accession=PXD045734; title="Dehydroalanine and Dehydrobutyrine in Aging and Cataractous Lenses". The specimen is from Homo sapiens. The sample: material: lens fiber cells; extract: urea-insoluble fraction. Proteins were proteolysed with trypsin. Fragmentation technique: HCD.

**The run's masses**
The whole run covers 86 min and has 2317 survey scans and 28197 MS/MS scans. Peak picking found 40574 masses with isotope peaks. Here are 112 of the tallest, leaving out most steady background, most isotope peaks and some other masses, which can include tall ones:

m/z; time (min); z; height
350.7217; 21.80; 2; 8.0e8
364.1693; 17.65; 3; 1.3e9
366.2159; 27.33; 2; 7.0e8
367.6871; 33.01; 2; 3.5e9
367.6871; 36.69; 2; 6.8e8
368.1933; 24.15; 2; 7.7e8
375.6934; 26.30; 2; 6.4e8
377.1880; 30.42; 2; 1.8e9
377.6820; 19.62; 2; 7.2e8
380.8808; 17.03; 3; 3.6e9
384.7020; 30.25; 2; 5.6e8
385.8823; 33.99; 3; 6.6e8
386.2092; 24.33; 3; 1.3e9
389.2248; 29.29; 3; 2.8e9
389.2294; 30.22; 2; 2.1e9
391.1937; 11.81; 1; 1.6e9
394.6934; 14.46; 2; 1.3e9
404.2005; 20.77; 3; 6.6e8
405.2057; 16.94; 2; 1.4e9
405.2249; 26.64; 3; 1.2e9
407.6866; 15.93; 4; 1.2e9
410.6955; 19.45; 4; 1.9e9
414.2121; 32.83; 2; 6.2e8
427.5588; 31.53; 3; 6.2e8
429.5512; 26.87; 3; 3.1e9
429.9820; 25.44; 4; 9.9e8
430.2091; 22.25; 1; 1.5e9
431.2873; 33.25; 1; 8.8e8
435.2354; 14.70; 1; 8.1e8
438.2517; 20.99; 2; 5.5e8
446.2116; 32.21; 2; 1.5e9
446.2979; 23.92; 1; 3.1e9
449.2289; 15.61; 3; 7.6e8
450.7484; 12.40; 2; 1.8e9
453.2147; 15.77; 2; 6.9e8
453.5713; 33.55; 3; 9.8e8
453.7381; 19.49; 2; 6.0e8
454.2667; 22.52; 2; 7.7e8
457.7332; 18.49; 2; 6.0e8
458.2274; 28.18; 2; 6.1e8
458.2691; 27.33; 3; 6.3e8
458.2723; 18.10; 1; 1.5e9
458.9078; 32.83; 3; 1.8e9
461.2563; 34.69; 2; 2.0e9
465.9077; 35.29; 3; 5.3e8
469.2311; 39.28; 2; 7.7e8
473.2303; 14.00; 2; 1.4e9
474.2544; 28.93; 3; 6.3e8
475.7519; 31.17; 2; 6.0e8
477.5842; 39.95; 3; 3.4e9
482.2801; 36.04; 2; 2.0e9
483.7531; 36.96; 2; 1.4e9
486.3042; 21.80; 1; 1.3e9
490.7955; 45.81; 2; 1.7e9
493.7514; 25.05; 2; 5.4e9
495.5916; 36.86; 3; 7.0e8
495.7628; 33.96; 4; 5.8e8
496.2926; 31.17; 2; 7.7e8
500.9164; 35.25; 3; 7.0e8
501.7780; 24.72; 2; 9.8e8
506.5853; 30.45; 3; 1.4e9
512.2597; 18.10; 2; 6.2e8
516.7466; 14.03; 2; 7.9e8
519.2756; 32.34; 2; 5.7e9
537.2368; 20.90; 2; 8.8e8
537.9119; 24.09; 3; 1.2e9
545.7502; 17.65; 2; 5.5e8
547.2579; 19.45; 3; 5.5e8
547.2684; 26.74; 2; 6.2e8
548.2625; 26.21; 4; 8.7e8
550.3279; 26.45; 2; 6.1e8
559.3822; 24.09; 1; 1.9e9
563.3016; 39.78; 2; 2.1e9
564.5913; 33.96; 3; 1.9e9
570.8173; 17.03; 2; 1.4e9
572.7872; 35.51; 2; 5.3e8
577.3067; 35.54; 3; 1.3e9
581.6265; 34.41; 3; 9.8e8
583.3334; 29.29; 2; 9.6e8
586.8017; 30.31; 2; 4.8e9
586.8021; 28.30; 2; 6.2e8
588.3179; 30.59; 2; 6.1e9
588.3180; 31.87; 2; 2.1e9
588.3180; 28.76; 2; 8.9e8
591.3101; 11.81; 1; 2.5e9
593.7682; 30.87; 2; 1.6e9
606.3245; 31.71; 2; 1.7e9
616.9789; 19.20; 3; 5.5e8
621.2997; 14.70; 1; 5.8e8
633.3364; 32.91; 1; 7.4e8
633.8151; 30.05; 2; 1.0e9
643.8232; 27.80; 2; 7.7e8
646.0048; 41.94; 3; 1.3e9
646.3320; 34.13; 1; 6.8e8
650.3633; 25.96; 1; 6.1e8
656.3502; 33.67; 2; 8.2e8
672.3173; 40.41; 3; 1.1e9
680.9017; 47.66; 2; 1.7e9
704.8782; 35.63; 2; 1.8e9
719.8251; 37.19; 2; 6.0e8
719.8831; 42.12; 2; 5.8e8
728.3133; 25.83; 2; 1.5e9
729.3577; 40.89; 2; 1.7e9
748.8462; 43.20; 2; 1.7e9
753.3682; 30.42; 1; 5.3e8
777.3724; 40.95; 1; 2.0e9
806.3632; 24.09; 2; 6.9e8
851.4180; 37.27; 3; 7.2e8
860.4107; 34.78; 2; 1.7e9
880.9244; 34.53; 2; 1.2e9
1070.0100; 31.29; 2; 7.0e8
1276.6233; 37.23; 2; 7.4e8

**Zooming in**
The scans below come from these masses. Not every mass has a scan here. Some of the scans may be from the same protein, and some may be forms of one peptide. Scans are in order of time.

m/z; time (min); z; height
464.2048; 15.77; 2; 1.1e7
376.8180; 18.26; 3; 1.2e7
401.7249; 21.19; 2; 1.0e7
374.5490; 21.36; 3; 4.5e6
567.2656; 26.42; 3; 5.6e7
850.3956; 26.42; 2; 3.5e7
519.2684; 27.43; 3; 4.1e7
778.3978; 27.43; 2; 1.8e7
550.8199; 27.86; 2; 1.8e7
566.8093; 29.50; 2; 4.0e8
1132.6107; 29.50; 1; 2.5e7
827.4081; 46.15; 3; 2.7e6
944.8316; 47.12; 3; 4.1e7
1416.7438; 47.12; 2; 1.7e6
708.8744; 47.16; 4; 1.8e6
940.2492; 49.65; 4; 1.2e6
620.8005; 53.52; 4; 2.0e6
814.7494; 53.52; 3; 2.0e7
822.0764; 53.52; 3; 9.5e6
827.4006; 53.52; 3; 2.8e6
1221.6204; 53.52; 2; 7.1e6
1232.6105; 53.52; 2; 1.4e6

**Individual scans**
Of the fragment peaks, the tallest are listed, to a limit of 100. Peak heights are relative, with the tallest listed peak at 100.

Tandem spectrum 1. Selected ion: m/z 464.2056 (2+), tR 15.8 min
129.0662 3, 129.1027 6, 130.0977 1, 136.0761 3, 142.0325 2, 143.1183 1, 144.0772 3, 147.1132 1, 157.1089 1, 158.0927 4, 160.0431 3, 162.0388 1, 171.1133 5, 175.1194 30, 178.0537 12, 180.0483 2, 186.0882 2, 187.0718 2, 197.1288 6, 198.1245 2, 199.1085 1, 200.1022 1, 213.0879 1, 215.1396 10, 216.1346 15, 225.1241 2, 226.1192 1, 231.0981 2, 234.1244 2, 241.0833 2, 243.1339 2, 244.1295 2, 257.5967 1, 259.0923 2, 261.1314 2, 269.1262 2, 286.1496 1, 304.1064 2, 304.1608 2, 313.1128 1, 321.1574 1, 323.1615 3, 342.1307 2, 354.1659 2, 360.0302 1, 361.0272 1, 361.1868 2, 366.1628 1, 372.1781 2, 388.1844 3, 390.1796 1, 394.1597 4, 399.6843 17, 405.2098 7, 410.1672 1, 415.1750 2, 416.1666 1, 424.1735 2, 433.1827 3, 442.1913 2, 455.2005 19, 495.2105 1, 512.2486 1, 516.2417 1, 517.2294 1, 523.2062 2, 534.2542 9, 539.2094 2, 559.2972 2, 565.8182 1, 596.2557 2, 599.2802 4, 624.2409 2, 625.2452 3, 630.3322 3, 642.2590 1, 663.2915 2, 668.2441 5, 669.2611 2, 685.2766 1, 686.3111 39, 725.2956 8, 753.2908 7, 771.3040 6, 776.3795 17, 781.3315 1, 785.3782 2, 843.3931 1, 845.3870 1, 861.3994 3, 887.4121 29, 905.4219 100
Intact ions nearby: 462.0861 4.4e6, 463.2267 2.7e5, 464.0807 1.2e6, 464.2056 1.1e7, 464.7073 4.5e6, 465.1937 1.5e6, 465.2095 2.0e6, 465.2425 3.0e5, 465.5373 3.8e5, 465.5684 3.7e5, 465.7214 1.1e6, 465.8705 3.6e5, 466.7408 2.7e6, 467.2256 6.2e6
Assignment: EIEETER and a sodium ion in place of a proton (+21.982 Da), position not fixed by the fragments, 90%
Peak assignments: 175.1194 is y1, 455.2005 is precursor-H2O++, 776.3795 is y6, 534.2542 is y4, 725.2956 is a6, 753.2908 is b6, 405.2098 is y3, 394.1597 is b3, 158.0927 is y1-NH3, 388.1844 is y3-NH3, 304.1608 is y2, 354.1659 is internal IEE-H2O, 523.2062 is b4, 624.2409 is b5, 596.2557 is a5, 372.1781 is internal IEE, 663.2915 is y5, 366.1628 is a3, 517.2294 is y4-NH3, 286.1496 is y2-H2O, 495.2105 is a4, 516.2417 is y4-H2O, 157.1089 is y1-H2O

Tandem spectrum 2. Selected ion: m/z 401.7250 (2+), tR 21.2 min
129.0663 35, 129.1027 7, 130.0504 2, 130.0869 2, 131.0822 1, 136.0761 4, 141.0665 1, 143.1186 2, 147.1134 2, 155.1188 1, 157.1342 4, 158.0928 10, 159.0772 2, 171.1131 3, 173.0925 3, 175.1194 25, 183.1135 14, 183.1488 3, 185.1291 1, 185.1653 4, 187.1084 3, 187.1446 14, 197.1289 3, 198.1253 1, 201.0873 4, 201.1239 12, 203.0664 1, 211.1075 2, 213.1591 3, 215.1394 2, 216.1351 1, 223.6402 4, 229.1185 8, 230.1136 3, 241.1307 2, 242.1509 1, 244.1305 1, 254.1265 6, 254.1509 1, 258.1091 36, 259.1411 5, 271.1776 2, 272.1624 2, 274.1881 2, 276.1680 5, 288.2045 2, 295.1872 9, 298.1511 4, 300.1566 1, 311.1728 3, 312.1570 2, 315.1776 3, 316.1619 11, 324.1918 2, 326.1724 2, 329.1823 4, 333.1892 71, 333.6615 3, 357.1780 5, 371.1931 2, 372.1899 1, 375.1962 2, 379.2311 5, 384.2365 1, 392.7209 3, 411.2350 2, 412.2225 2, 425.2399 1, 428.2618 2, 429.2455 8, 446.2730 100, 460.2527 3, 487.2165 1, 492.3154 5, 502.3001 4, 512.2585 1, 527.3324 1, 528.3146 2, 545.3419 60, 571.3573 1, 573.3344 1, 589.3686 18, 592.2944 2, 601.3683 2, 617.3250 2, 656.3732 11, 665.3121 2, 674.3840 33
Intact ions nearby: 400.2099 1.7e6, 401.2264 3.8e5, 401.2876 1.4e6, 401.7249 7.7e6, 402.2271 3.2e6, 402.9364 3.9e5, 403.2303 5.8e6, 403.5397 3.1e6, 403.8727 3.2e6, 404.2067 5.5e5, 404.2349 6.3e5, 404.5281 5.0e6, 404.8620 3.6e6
Assignment: GAEVLGTR, 99%
Peak assignments: 446.2730 is y4, 333.1892 is y3, 545.3419 is y5, 258.1091 is b3, 129.0663 is b2, 674.3840 is y6, 175.1194 is y1, 201.1239 is internal EV-CO, 656.3732 is y6-H2O, 316.1619 is y3-NH3, 158.0928 is y1-NH3, 229.1185 is internal EV, 429.2455 is y4-NH3, 357.1780 is b4, 259.1411 is y2-NH3, 276.1680 is y2, 201.0873 is internal AE, 329.1823 is y6-NH3++, 185.1653 is internal VL-CO, 223.6402 is y4++, 315.1776 is y3-H2O, 230.1136 is a3, 392.7209 is precursor-H2O++, 173.0925 is internal AE-CO, 213.1591 is internal VL, 171.1131 is internal LG, 211.1075 is internal EV-H2O, 159.0772 is internal GT, 272.1624 is internal LGT, 143.1186 is internal LG-CO, 528.3146 is y5-NH3, 428.2618 is y4-H2O, 131.0822 is internal GT-CO, 300.1566 is internal AEV, 254.1509 is internal LGT-H2O, 527.3324 is y5-H2O, 141.0665 is internal GT-H2O

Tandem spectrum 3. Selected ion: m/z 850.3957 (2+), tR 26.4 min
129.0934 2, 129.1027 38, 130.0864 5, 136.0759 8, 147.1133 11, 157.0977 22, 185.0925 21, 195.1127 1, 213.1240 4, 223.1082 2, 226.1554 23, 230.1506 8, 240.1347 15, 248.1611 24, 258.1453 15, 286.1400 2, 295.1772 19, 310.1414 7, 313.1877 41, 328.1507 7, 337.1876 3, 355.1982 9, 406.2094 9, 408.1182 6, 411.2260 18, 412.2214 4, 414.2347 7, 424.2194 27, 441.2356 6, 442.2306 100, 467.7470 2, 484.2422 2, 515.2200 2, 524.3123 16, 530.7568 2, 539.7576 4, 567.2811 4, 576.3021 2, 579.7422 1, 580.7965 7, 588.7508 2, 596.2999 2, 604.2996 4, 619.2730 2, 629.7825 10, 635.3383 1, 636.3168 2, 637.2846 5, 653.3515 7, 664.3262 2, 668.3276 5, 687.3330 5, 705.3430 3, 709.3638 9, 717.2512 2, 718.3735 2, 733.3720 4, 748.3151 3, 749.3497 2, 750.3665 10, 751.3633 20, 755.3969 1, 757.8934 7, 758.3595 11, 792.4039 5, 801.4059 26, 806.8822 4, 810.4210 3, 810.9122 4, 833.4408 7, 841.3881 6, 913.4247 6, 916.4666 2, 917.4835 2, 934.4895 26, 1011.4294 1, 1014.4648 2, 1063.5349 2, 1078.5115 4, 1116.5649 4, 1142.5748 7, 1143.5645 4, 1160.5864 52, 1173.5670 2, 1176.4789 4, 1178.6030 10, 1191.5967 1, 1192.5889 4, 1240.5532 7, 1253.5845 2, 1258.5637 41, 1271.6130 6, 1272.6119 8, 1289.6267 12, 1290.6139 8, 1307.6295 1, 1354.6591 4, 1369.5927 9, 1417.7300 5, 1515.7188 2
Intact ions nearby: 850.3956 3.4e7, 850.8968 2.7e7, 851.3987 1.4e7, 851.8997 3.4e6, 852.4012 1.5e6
Assignment: SPKEPET(ph)PTELYTK, 85%; or SPKEPETPT(ph)ELYTK, 10%
The doubt is over which residue is modified.
Peak assignments (first sequence): 442.2306 is b4, 1160.5864 is y10-H3PO4, 313.1877 is b3, 1258.5637 is y10, 129.1027 is y1-H2O, 424.2194 is b4-H2O, 801.4059 is precursor-H3PO4++, 934.4895 is y8-H3PO4, 248.1611 is y2, 226.1554 is internal PK, 157.0977 is a2, 185.0925 is b2, 751.3633 is b7-H3PO4, 295.1772 is b3-H2O, 411.2260 is y3, 524.3123 is y4, 258.1453 is internal KE, 240.1347 is internal KE-H2O, 1289.6267 is y11-H3PO4, 147.1133 is y1, 758.3595 is y12++, 629.7825 is y10++, 1369.5927 is y11-H2O, 355.1982 is internal PKE, 709.3638 is y12-H3PO4++, 136.0759 is immonium Y, 230.1506 is y2-H2O, 757.8934 is y13-H3PO4++, 310.1414 is internal PTE-H2O, 653.3515 is y5, 580.7965 is y10-H3PO4++, 414.2347 is a4, 1240.5532 is y10-H2O, 833.4408 is y7-H2O, 328.1507 is internal PTE, 841.3881 is precursor-H2O++, 408.1182 is internal PET(ph), 441.2356 is internal PTEL, 130.0864 is y1-NH3, 668.3276 is b6, 1417.7300 is y12-H3PO4, 1354.6591 is b12-H3PO4, 1176.4789 is b10, 1078.5115 is b10-H3PO4, 604.2996 is internal PTELY, 806.8822 is y13++, 539.7576 is b10-H3PO4++, 705.3430 is internal PTELYT, 337.1876 is internal PKE-H2O, 588.7508 is b10++, 515.2200 is b9-H2O++, 596.2999 is b11-H3PO4++, 484.2422 is internal KEPE, 1063.5349 is y9-H3PO4, 467.7470 is y8-H3PO4++, 1014.4648 is y8-H2O, 749.3497 is y12-H2O++, 1191.5967 is b11-H3PO4, 635.3383 is y5-H2O, 579.7422 is b10-H2O++

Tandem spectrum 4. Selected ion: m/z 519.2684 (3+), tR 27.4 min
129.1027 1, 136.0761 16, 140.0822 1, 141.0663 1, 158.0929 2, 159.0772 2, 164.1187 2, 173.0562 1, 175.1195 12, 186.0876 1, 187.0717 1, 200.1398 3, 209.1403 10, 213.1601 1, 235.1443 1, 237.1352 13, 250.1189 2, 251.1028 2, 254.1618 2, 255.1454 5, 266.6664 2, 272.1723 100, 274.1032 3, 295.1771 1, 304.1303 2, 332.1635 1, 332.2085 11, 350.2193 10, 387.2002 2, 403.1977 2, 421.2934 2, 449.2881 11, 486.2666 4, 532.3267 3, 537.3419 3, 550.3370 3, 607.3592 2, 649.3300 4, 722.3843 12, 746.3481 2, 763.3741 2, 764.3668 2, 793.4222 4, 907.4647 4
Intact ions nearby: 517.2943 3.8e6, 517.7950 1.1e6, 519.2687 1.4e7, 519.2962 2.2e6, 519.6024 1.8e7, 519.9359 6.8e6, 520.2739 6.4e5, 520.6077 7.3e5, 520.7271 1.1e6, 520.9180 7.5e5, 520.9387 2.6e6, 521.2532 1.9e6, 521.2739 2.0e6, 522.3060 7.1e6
Assignment: HVLVTGDANYVDPR, 99%
Peak assignments: 272.1723 is y2, 136.0761 is immonium Y, 237.1352 is b2, 175.1195 is y1, 722.3843 is b7, 449.2881 is b4, 332.2085 is b3-H2O, 209.1403 is a2, 350.2193 is b3, 255.1454 is y2-NH3, 649.3300 is y5, 486.2666 is y4, 793.4222 is b8, 907.4647 is b9, 274.1032 is internal TGD, 550.3370 is b5, 532.3267 is b5-H2O, 387.2002 is y3, 607.3592 is b6, 763.3741 is y6, 254.1618 is y2-H2O, 421.2934 is a4, 159.0772 is internal TG, 266.6664 is b5-H2O++, 158.0929 is y1-NH3, 746.3481 is y6-NH3, 213.1601 is internal VL, 295.1771 is b6-H2O++, 186.0876 is internal AN, 141.0663 is internal TG-H2O, 187.0717 is internal DA, 173.0562 is internal GD

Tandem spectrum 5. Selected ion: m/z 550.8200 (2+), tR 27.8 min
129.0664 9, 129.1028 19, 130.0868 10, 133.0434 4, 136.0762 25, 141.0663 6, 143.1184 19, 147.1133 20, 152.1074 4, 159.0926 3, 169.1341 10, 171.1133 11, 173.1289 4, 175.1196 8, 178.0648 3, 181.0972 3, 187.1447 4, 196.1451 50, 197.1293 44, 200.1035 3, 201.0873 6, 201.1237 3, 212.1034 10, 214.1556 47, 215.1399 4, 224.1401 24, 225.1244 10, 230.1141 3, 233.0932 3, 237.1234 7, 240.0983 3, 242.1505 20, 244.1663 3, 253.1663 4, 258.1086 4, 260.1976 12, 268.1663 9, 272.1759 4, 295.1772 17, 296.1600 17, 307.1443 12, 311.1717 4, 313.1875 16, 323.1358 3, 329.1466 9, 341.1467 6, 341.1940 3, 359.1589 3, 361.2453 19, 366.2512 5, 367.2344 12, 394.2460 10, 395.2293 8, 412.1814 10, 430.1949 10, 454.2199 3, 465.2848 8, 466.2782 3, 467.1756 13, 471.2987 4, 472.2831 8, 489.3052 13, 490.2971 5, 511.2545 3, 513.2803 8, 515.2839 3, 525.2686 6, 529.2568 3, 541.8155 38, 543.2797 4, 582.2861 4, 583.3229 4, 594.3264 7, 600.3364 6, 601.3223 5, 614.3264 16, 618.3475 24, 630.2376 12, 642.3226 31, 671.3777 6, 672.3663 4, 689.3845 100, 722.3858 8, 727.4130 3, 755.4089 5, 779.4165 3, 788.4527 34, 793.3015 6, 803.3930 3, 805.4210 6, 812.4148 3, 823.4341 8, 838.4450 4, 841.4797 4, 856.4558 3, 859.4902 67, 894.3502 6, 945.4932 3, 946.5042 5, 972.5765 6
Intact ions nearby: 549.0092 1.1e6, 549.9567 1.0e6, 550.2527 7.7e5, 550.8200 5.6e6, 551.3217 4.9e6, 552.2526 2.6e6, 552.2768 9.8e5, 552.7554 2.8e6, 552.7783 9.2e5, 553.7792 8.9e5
Assignment: QLAVAQ(deam)QTLK, 85%; or QLAVAQQ(deam)TLK, 10%
The doubt is over which residue is modified.
Peak assignments (first sequence): 689.3845 is y6, 859.4902 is y8, 214.1556 is a2, 197.1293 is internal TL-H2O, 541.8155 is precursor-H2O++, 788.4527 is y7, 618.3475 is y5, 224.1401 is b2-H2O, 147.1133 is y1, 242.1505 is b2, 143.1184 is internal AV-CO, 361.2453 is y3, 129.1028 is y1-H2O, 296.1600 is b3-NH3, 295.1772 is b3-H2O, 313.1875 is b3, 489.3052 is y4, 260.1976 is y2, 171.1133 is internal AV, 130.0868 is y1-NH3, 212.1034 is internal QT-H2O, 394.2460 is b4-H2O, 225.1244 is b2-NH3, 430.1949 is internal AQ(deam)QT, 329.1466 is internal AQ(deam)Q, 465.2848 is b5-H2O, 823.4341 is b8-H2O, 722.3858 is b7-H2O, 395.2293 is b4-NH3, 594.3264 is b6-H2O, 341.1467 is internal Q(deam)QT-H2O, 972.5765 is y9, 600.3364 is y5-H2O, 201.0873 is internal AQ(deam), 671.3777 is y6-H2O, 601.3223 is y5-NH3, 471.2987 is y4-H2O, 258.1086 is internal Q(deam)Q, 187.1447 is internal TL-CO, 215.1399 is internal TL, 841.4797 is y8-H2O, 230.1141 is internal QT, 359.1589 is internal Q(deam)QT

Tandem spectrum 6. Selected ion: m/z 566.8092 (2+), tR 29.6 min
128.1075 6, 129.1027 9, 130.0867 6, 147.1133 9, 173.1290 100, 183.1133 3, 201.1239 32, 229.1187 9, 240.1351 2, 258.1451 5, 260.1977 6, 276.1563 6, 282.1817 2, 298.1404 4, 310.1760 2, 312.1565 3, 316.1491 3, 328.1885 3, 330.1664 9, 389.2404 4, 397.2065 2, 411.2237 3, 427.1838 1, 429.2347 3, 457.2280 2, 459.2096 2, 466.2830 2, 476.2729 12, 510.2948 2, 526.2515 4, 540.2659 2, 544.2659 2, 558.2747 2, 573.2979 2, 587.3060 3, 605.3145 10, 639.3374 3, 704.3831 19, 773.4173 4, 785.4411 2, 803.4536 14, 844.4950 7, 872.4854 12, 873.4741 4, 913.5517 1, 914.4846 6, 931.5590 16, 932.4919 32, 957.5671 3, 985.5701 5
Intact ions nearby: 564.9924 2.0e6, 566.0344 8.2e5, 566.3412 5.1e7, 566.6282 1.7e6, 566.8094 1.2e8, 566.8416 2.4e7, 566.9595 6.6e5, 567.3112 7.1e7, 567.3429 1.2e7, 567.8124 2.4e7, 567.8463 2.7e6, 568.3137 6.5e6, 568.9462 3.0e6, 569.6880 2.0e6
Assignment: TVEVVESIEK, 99%
Peak assignments: 173.1290 is a2, 201.1239 is b2, 932.4919 is y8, 704.3831 is y6, 803.4536 is y7, 476.2729 is y4, 605.3145 is y5, 147.1133 is y1, 229.1187 is internal VE, 330.1664 is b3, 129.1027 is y1-H2O, 914.4846 is y8-H2O, 130.0867 is y1-NH3, 276.1563 is y2, 258.1451 is y2-H2O, 389.2404 is y3, 298.1404 is internal VES-H2O, 328.1885 is internal VEV, 587.3060 is y5-H2O, 183.1133 is b2-H2O, 316.1491 is internal VES, 429.2347 is b4, 411.2237 is b4-H2O, 639.3374 is b6-H2O, 312.1565 is b3-H2O, 310.1760 is internal VEV-H2O, 457.2280 is internal EVVE, 785.4411 is y7-H2O, 510.2948 is b5-H2O, 459.2096 is internal ESIE
Likely interfering peptide: SISERLSVLK, charge 2, m/z 566.34; its peaks: 260.1977 is y2, 573.2979 is b5, 773.4173 is b7, 872.4854 is b8, 931.5590 is y8, 985.5701 is b9

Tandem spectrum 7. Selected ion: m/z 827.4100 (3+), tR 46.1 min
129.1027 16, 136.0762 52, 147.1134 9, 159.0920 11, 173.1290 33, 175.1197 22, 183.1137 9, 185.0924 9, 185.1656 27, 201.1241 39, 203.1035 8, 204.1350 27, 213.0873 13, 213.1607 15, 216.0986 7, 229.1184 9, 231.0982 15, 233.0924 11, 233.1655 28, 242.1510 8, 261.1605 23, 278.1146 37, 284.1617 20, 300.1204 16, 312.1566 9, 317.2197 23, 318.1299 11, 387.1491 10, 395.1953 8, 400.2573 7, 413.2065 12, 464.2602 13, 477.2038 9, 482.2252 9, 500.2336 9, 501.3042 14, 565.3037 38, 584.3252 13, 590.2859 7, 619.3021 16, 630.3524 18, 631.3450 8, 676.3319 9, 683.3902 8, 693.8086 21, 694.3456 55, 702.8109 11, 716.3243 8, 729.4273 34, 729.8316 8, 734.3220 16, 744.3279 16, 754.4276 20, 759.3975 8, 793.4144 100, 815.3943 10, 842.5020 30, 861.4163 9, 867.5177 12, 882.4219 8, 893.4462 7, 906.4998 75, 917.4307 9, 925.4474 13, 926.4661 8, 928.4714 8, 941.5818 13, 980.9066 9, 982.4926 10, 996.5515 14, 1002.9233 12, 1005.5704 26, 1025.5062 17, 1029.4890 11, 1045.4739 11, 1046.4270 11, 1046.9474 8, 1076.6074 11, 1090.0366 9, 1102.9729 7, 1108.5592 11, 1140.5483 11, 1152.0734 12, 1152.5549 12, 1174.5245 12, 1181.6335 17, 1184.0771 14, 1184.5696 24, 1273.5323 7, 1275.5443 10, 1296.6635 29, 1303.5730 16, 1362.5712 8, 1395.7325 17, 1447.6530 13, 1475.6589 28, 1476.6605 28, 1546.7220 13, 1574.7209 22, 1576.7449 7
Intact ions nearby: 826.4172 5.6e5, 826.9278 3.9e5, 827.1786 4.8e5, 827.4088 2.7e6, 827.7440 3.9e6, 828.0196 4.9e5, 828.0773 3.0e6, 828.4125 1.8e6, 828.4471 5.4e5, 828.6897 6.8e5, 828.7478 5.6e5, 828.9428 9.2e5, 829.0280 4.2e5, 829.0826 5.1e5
Assignment: not identified

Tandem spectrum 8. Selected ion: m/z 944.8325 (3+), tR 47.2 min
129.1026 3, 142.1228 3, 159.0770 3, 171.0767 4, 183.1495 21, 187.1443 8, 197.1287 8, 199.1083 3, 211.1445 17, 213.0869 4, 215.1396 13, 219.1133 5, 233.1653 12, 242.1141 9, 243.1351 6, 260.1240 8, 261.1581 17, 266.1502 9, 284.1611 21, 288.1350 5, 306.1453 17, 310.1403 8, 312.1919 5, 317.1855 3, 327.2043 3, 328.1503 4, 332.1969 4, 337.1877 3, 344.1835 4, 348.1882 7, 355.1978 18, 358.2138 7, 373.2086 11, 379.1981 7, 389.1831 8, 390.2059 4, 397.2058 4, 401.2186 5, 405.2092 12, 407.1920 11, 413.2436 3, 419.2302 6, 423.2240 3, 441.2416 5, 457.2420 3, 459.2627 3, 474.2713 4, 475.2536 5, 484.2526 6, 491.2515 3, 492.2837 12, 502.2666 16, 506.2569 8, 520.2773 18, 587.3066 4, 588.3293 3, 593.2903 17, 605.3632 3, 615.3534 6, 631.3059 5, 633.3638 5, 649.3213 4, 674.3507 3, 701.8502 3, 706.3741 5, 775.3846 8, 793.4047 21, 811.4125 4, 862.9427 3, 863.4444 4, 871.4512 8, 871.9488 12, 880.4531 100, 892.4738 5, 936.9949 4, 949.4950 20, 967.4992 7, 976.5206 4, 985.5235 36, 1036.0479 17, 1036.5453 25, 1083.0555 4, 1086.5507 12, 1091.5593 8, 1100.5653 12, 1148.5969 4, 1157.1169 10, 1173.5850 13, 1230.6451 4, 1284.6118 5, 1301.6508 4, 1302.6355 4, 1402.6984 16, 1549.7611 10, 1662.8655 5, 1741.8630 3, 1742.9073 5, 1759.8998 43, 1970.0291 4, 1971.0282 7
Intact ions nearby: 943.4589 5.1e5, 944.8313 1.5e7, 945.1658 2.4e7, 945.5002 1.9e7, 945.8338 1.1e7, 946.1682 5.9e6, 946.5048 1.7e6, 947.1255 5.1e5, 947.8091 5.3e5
Assignment: LTSAFIETPIPLFTQSHGVSLSTGSGGK, 99%
Peak assignments: 880.4531 is y18++, 1759.8998 is y18, 985.5235 is y20++, 1036.5453 is y21++ isotope, 183.1495 is internal PI-CO, 793.4047 is y9, 284.1611 is b3-H2O, 949.4950 is y11, 520.2773 is b5, 355.1978 is b4-H2O, 211.1445 is internal PI, 261.1581 is y3, 593.2903 is y7, 306.1453 is internal SAF, 1036.0479 is y21++, 502.2666 is b5-H2O, 1402.6984 is y15, 1173.5850 is y13, 215.1396 is b2, 1086.5507 is y12, 1100.5653 is y22++, 492.2837 is a5, 871.9488 is y18-NH3++, 405.2092 is y5, 407.1920 is internal TSAF, 373.2086 is b4, 1157.1169 is y23++, 1549.7611 is y16, 242.1141 is internal TSA-H2O, 775.3846 is y16++, 310.1403 is internal ETP-H2O, 506.2569 is y6, 1091.5593 is y22-H2O++, 197.1287 is b2-H2O, 260.1240 is internal TSA, 187.1443 is a2, 871.4512 is y18-H2O++, 1971.0282 is y20 isotope, 348.1882 is y4, 358.2138 is internal PLF, 615.3534 is b6-H2O, 419.2302 is internal SAFI, 243.1351 is internal IE, 706.3741 is y8, 219.1133 is internal AF, 475.2536 is y11++, 633.3638 is b6, 288.1350 is internal SAF-H2O, 312.1919 is internal TPI, 1284.6118 is y14-NH3, 892.4738 is y10, 1970.0291 is y20, 1301.6508 is y14, 332.1969 is internal AFI, 344.1835 is internal IET, 1230.6451 is y24++, 1148.5969 is y23-NH3++, 390.2059 is internal FIE, 936.9949 is y19++, 397.2058 is y9++, 863.4444 is b8, 328.1503 is internal ETP, 976.5206 is y20-H2O++, 491.2515 is internal FIET, 129.1026 is y1-H2O, 459.2627 is internal PLFT, 199.1083 is internal TP, 159.0770 is internal SA, 674.3507 is internal PLFTQS, 605.3632 is a6, 701.8502 is y15++

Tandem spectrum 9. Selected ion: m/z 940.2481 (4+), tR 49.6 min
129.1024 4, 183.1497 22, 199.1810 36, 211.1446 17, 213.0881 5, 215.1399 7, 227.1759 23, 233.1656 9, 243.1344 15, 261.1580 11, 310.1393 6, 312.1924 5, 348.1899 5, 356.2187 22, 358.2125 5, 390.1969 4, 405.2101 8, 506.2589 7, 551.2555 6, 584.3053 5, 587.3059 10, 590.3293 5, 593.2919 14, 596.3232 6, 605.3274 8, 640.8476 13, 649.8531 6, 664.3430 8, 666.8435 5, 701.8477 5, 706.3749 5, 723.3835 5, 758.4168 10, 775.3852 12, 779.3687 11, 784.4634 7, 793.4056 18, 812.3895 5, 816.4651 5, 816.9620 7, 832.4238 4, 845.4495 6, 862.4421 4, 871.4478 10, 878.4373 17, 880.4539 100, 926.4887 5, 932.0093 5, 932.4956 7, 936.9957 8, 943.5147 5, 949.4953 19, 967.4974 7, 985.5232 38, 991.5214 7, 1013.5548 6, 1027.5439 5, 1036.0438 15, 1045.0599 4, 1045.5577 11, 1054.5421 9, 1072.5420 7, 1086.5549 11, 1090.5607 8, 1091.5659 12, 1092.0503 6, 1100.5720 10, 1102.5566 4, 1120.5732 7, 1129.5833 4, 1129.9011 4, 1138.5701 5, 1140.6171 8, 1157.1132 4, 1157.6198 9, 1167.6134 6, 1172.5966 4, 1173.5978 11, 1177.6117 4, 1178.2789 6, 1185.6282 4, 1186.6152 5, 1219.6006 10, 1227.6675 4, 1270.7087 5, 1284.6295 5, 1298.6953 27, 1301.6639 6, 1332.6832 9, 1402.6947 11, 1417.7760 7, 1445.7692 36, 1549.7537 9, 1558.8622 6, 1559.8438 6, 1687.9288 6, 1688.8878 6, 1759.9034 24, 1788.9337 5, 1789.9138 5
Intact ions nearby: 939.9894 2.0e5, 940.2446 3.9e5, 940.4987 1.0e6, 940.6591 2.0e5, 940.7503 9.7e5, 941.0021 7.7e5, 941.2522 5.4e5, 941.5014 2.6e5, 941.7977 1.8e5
Compared with scan 8, the neutral mass is about 925.49 Da heavier. Recurring here: scan 8's y16++, y18, y18++, y19++, y20++, y21++, y22++ and y23++. Moved by the same mass: scan 8's b2 to 1140.6171 (b10 here), b4 to 1298.6953 (b12 here), b5 to 1445.7692 (b13 here), b6 to 1558.8622 (b14 here), b8 to 1788.9337 (b16 here).
Assignment: IIEIEGN(deam)RLTSAFIETPIPLFTQSHGVSLSTGSGGK, 90%
Peak assignments: 880.4539 is y18++, 985.5232 is y20++, 199.1810 is a2, 1445.7692 is b13, 1298.6953 is b12, 1759.9034 is y18, 227.1759 is b2, 183.1497 is internal PI-CO, 356.2187 is b3, 949.4953 is y11, 793.4056 is y9, 211.1446 is internal PI, 243.1344 is internal IE, 1036.0438 is y21++, 593.2919 is y7, 640.8476 is b12-H2O++, 775.3852 is y16++, 1091.5659 is y22-H2O++, 1402.6947 is y15, 1086.5549 is y12, 261.1580 is y3, 1173.5978 is y13, 1100.5720 is y22++, 587.3059 is y13++, 871.4478 is y18-H2O++, 1549.7537 is y16, 1157.6198 is y23++ isotope, 1140.6171 is b10, 605.3274 is b11-H2O++, 405.2101 is y5, 936.9957 is y19++, 215.1399 is internal LT, 506.2589 is y6, 991.5214 is b18-NH3++, 1417.7760 is a13, 1558.8622 is b14, 1092.0503 is y22-NH3++, 1301.6639 is y14, 649.8531 is b12++, 701.8477 is y15++, 348.1899 is y4, 358.2125 is internal PLF, 706.3749 is y8, 943.5147 is b17++, 723.3835 is b13++, 1027.5439 is y21-NH3++, 1270.7087 is a12, 926.4887 is b8, 1788.9337 is b16, 1284.6295 is y14-NH3, 312.1924 is internal TPI, 1227.6675 is b11, 129.1024 is y1-H2O, 1185.6282 is b34+++, 1157.1132 is y23++

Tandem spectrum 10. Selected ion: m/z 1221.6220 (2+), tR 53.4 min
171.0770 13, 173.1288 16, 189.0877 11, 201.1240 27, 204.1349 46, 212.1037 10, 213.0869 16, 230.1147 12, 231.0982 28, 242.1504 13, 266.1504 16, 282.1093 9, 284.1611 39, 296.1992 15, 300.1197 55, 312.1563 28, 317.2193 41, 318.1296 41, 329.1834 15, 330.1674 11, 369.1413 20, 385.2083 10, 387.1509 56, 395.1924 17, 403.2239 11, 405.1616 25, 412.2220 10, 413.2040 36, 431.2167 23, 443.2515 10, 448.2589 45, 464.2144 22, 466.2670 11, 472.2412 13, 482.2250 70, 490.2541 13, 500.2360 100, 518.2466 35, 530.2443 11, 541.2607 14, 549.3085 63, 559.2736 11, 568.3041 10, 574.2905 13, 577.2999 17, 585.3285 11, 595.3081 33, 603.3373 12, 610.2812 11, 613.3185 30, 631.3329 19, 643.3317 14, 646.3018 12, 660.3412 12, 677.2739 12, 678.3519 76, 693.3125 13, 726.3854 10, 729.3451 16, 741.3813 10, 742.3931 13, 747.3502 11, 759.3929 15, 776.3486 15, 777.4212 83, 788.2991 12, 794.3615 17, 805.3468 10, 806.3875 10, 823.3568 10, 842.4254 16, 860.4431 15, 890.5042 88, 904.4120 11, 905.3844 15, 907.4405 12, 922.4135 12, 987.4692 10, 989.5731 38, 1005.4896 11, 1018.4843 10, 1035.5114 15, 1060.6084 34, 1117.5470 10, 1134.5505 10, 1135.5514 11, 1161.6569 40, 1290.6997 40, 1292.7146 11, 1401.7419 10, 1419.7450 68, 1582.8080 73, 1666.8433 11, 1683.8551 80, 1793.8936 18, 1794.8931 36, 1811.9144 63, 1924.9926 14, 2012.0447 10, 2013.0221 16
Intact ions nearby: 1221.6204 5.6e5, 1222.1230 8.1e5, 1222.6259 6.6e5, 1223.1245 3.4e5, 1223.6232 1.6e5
Assignment: ISTESIQTYEETAVIVETMIGK, 99%
Peak assignments: 500.2360 is b5-H2O, 890.5042 is y8, 777.4212 is y7, 1683.8551 is y15, 678.3519 is y6, 1582.8080 is y14, 1419.7450 is y13, 549.3085 is y5, 1811.9144 is y16, 300.1197 is internal STE-H2O, 204.1349 is y2, 448.2589 is y4, 318.1296 is internal STE, 317.2193 is y3, 1161.6569 is y11, 1290.6997 is y12, 284.1611 is b3-H2O, 989.5731 is y9, 413.2040 is b4-H2O, 1794.8931 is y16-NH3, 518.2466 is b5, 1060.6084 is y10, 613.3185 is b6-H2O, 312.1563 is internal ESI-H2O, 231.0982 is internal TE, 201.1240 is b2, 405.1616 is internal STES, 431.2167 is b4, 631.3329 is b6, 1793.8936 is y16-H2O, 213.0869 is internal TE-H2O, 842.4254 is y15++, 173.1288 is a2, 759.3929 is b7, 860.4431 is b8, 329.1834 is internal SIQ, 1924.9926 is y17, 171.0770 is internal ST-H2O, 490.2541 is a5, 242.1504 is internal IQ, 660.3412 is y6-H2O, 230.1147 is internal QT, 603.3373 is a6, 189.0877 is internal ST, 1005.4896 is b9-H2O, 1666.8433 is y15-NH3, 330.1674 is internal ESI, 741.3813 is b7-H2O, 212.1037 is internal QT-H2O, 443.2515 is internal IVET, 2012.0447 is y18, 1401.7419 is y13-H2O

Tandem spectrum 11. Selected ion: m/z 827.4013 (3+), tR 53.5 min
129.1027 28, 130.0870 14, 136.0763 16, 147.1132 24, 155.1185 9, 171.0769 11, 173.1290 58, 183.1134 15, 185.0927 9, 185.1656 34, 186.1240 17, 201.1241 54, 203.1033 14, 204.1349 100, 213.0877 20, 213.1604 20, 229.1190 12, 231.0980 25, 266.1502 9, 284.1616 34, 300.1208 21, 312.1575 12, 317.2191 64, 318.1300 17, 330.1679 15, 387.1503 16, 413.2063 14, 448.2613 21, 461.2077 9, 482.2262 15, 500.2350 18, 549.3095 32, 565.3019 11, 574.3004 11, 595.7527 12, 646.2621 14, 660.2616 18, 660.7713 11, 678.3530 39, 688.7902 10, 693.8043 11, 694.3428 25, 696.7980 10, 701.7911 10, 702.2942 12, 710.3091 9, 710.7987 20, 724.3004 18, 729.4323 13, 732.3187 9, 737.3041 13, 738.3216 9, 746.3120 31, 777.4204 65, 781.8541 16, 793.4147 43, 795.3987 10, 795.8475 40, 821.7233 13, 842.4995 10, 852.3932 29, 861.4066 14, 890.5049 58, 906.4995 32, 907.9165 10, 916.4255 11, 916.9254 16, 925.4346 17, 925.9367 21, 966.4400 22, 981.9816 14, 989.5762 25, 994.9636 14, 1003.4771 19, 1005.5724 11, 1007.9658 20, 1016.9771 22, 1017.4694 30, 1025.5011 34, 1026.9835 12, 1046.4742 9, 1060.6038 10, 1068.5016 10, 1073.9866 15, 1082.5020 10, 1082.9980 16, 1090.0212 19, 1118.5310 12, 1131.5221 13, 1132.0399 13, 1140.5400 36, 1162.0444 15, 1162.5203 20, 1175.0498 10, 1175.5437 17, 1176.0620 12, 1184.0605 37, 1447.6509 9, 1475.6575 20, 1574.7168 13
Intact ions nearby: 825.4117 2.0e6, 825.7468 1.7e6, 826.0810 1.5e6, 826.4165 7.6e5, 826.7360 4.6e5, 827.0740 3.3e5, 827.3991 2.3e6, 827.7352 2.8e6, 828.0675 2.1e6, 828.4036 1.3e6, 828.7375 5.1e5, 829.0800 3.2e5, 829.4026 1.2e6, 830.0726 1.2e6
Against scan 10, this peptide measures about 37.95 Da heavier. Shared peaks include that scan's y3, y4, y5, y6, y7, y8, y9 and y10. Moved by the same mass, divided by the ion's charge: scan 10's y15++ to 861.4066.
Assignment: ISTESIQTYEETAVIVETMIGK, carrying a potassium ion in place of a proton (+37.956 Da) at an undetermined site, 90%
Peak assignments: 204.1349 is y2, 777.4204 is y7, 317.2191 is y3, 890.5049 is y8, 173.1290 is a2, 201.1241 is b2, 678.3530 is y6, 1184.0605 is y21++, 1140.5400 is y20++, 284.1616 is b3-H2O, 185.1656 is internal VI-CO, 1025.5011 is y18++, 549.3095 is y5, 129.1027 is y1-H2O, 989.5762 is y9, 231.0980 is internal TE, 147.1132 is y1, 1016.9771 is y18-NH3++, 925.9367 is y16++ isotope, 300.1208 is internal STE-H2O, 448.2613 is y4, 213.0877 is internal TE-H2O, 213.1604 is internal VI, 1090.0212 is y19++, 500.2350 is b5-H2O, 1175.5437 is y21-NH3++, 186.1240 is y2-H2O, 318.1300 is internal STE, 925.4346 is y16++, 916.9254 is y16-NH3++, 136.0763 is immonium Y, 330.1679 is internal ESI, 183.1134 is b2-H2O, 203.1033 is internal TE-CO, 981.9816 is y17++, 413.2063 is b4-H2O, 861.4066 is y15++, 130.0870 is y1-NH3, 821.7233 is precursor-NH3+++, 1132.0399 is y20-NH3++, 312.1575 is internal ESI-H2O, 229.1190 is internal VE, 916.4255 is y16-H2O++, 1175.0498 is y21-H2O++, 1060.6038 is y10, 266.1502 is y5-H2O++, 461.2077 is internal VETM

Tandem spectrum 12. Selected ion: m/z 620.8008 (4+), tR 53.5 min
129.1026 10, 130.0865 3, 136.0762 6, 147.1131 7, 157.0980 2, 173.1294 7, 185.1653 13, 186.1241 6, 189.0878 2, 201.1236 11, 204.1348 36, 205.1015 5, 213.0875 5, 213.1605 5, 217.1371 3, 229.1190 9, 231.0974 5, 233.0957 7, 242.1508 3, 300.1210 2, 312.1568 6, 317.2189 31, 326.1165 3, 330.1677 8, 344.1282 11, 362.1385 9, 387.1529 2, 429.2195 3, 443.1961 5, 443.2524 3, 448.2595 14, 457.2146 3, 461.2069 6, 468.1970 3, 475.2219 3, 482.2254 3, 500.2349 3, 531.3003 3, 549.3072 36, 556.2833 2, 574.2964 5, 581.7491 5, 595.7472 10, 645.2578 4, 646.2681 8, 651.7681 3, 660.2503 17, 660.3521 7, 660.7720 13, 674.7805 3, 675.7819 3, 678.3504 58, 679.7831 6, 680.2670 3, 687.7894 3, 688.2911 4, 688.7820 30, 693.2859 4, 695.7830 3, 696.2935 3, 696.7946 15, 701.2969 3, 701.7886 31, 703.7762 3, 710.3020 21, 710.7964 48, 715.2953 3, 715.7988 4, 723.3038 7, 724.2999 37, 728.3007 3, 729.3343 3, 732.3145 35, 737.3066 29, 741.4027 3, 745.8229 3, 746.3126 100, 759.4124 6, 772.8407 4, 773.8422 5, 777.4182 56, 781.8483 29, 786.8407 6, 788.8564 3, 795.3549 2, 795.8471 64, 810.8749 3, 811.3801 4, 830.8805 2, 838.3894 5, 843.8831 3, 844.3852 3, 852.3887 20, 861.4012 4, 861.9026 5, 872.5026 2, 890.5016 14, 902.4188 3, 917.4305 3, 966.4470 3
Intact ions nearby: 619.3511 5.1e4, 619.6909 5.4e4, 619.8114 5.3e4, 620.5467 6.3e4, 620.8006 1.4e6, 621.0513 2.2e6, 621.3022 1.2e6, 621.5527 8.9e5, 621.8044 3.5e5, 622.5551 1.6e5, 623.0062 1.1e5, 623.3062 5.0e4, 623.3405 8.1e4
Compared with scan 10, the neutral mass is about 37.94 Da heavier. Shared peaks include that scan's b2, y2, y3, y4, y5, y6, y7 and y8. Moved by the same mass, divided by the ion's charge: scan 10's y15++ to 861.4012.
Assignment: ISTESIQTYEETAVIVETMIGK and a calcium ion in place of two protons (+37.947 Da), position not fixed by the fragments, 90%
Peak assignments: 678.3504 is y6, 777.4182 is y7, 204.1348 is y2, 549.3072 is y5, 317.2189 is y3, 890.5016 is y8, 448.2595 is y4, 201.1236 is b2, 344.1282 is internal ETM-H2O, 129.1026 is y1-H2O, 362.1385 is internal ETM, 330.1677 is internal ESI, 147.1131 is y1, 173.1294 is a2, 759.4124 is y7-H2O, 136.0762 is immonium Y, 312.1568 is internal ESI-H2O, 461.2069 is internal VETM, 186.1241 is y2-H2O, 861.9026 is y15++ isotope, 861.4012 is y15++, 811.3801 is y14++ isotope, 443.2524 is internal IVET, 810.8749 is y14++, 475.2219 is internal ETMI, 130.0865 is y1-NH3, 500.2349 is b5-H2O, 531.3003 is y5-H2O

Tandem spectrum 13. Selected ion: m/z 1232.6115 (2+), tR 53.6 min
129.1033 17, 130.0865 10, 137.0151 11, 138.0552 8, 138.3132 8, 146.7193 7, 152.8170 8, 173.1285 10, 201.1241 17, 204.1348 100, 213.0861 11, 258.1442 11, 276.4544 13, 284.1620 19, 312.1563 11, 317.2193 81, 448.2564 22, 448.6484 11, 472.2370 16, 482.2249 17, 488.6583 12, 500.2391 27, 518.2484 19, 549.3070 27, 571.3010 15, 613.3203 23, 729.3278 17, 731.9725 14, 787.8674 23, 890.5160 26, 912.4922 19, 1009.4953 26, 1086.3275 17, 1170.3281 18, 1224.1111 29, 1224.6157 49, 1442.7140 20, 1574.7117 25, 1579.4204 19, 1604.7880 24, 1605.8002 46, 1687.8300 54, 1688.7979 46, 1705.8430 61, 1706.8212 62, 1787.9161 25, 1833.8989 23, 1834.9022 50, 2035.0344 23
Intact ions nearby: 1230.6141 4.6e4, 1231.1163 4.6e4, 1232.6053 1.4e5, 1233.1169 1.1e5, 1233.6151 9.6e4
Compared with scan 10, this peptide measures about 21.98 Da heavier. Recurring here: that scan's b2, b5, y2, y3, y4, y5 and y8. Shifted by that mass: scan 10's y14 to 1604.7880, y15 to 1705.8430, y16 to 1833.8989.
Assignment: ISTESIQTYEETAVIVETMIGK, carrying a sodium ion in place of a proton (+21.982 Da) at an undetermined site, 90%
Peak assignments: 204.1348 is y2, 317.2193 is y3, 1705.8430 is y15, 1687.8300 is b15, 1224.6157 is precursor-NH3++ isotope, 1605.8002 is y14 isotope, 1688.7979 is y15-NH3, 1224.1111 is precursor-NH3++, 549.3070 is y5, 500.2391 is b5-H2O, 890.5160 is y8, 1574.7117 is b14, 1604.7880 is y14, 613.3203 is b6-H2O, 1833.8989 is y16, 448.2564 is y4, 518.2484 is b5, 284.1620 is b3-H2O, 129.1033 is y1-H2O, 201.1241 is b2, 130.0865 is y1-NH3, 173.1285 is a2

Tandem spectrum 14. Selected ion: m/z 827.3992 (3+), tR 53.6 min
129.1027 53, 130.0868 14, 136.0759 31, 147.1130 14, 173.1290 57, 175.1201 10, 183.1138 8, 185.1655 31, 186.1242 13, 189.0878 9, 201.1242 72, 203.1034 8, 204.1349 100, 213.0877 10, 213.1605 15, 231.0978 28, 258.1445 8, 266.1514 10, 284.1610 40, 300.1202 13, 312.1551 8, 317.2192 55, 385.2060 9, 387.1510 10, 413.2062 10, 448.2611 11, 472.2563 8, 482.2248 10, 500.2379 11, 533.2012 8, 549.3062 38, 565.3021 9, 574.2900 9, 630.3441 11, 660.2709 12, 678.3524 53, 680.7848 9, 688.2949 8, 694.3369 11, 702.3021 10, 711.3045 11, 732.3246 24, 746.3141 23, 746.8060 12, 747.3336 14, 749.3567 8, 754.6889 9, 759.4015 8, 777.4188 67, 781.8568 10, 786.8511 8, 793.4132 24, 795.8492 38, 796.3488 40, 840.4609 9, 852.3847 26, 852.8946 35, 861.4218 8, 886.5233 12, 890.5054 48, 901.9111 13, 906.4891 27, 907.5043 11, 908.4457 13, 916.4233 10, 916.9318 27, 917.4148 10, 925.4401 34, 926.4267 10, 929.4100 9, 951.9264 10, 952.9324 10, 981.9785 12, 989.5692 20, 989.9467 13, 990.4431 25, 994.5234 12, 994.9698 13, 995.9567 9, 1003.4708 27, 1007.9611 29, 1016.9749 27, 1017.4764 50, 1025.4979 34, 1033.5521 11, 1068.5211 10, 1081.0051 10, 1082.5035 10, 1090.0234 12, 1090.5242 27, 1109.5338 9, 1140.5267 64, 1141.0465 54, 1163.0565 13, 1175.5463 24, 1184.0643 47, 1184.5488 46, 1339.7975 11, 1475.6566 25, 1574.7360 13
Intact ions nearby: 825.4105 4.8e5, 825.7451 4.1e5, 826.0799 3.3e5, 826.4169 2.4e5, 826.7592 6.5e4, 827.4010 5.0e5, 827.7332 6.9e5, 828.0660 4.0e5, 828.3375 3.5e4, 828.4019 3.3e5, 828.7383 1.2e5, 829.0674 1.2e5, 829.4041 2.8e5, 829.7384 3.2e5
Same neutral mass as scan 12, in a different charge state and at about the same time. Recurring here: that scan's y1, y2, y3, y4, y5, y6, y7 and y8.
Assignment: ISTESIQTYEETAVIVETMIGK, carrying a calcium ion in place of two protons (+37.947 Da) at an undetermined site, 90%
Peak assignments: 204.1349 is y2, 201.1242 is b2, 777.4188 is y7, 1140.5267 is y20++, 173.1290 is a2, 317.2192 is y3, 129.1027 is y1-H2O, 678.3524 is y6, 1017.4764 is y18-NH3++ isotope, 890.5054 is y8, 1184.0643 is y21++, 284.1610 is b3-H2O, 549.3062 is y5, 852.8946 is y15-NH3++, 925.4401 is y16++, 1025.4979 is y18++, 185.1655 is internal VI-CO, 136.0759 is immonium Y, 231.0978 is internal TE, 1016.9749 is y18-NH3++, 1090.5242 is y19++ isotope, 916.9318 is y16-NH3++, 852.3847 is y15-H2O++, 1175.5463 is y21-NH3++, 989.5692 is y9, 213.1605 is internal VI, 130.0868 is y1-NH3, 147.1130 is y1, 186.1242 is y2-H2O, 1090.0234 is y19++, 981.9785 is y17++, 500.2379 is b5-H2O, 448.2611 is y4, 213.0877 is internal TE-H2O, 413.2062 is b4-H2O, 916.4233 is y16-H2O++, 266.1514 is y5-H2O++, 1081.0051 is y19-H2O++, 189.0878 is internal ST, 203.1034 is internal TE-CO, 183.1138 is b2-H2O, 759.4015 is b7

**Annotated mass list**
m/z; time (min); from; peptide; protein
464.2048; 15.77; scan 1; EIEETER with a sodium ion in place of a proton (+21.982 Da); the site is not settled; BFSP1
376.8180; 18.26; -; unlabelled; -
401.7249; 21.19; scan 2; GAEVLGTR; BFSP1
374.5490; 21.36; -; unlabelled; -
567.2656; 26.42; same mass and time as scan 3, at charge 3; SPKEPET(ph)PTELYTK (site uncertain); BFSP1
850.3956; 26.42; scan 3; SPKEPET(ph)PTELYTK (site uncertain); BFSP1
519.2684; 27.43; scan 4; HVLVTGDANYVDPR; BFSP1
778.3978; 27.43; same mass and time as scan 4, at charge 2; HVLVTGDANYVDPR; BFSP1
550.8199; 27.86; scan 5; QLAVAQ(deam)QTLK (site uncertain); BFSP1
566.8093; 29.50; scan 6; TVEVVESIEK; BFSP1
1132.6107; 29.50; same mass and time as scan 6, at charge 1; TVEVVESIEK; BFSP1
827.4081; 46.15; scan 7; unlabelled; -
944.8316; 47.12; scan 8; LTSAFIETPIPLFTQSHGVSLSTGSGGK; BFSP1
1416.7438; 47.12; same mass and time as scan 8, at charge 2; LTSAFIETPIPLFTQSHGVSLSTGSGGK; BFSP1
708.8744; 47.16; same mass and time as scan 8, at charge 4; LTSAFIETPIPLFTQSHGVSLSTGSGGK; BFSP1
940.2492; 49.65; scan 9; IIEIEGN(deam)RLTSAFIETPIPLFTQSHGVSLSTGSGGK; BFSP1
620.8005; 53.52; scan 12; ISTESIQTYEETAVIVETMIGK with a calcium ion in place of two protons (+37.947 Da) (unlocalised); BFSP1
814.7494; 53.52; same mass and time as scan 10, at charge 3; ISTESIQTYEETAVIVETMIGK; BFSP1
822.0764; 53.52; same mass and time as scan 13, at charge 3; ISTESIQTYEETAVIVETMIGK with a sodium ion in place of a proton (+21.982 Da) (unlocalised); BFSP1
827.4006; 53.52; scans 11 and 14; ISTESIQTYEETAVIVETMIGK with a potassium ion in place of a proton (+37.956 Da) (unlocalised); BFSP1
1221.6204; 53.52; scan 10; ISTESIQTYEETAVIVETMIGK; BFSP1
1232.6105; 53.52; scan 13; ISTESIQTYEETAVIVETMIGK, carrying a sodium ion in place of a proton (+21.982 Da) at an undetermined site; BFSP1

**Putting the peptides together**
- Scans 1, 2, 3, 4, 5, 6, 8, 9, 10, 11, 12, 13 and 14: 9 peptides of Filensin (BFSP1, Q12934). These scans cover residues 277-283, 294-303, 312-347, 454-467, 470-483, 597-604 and 621-652 of its 665 residues.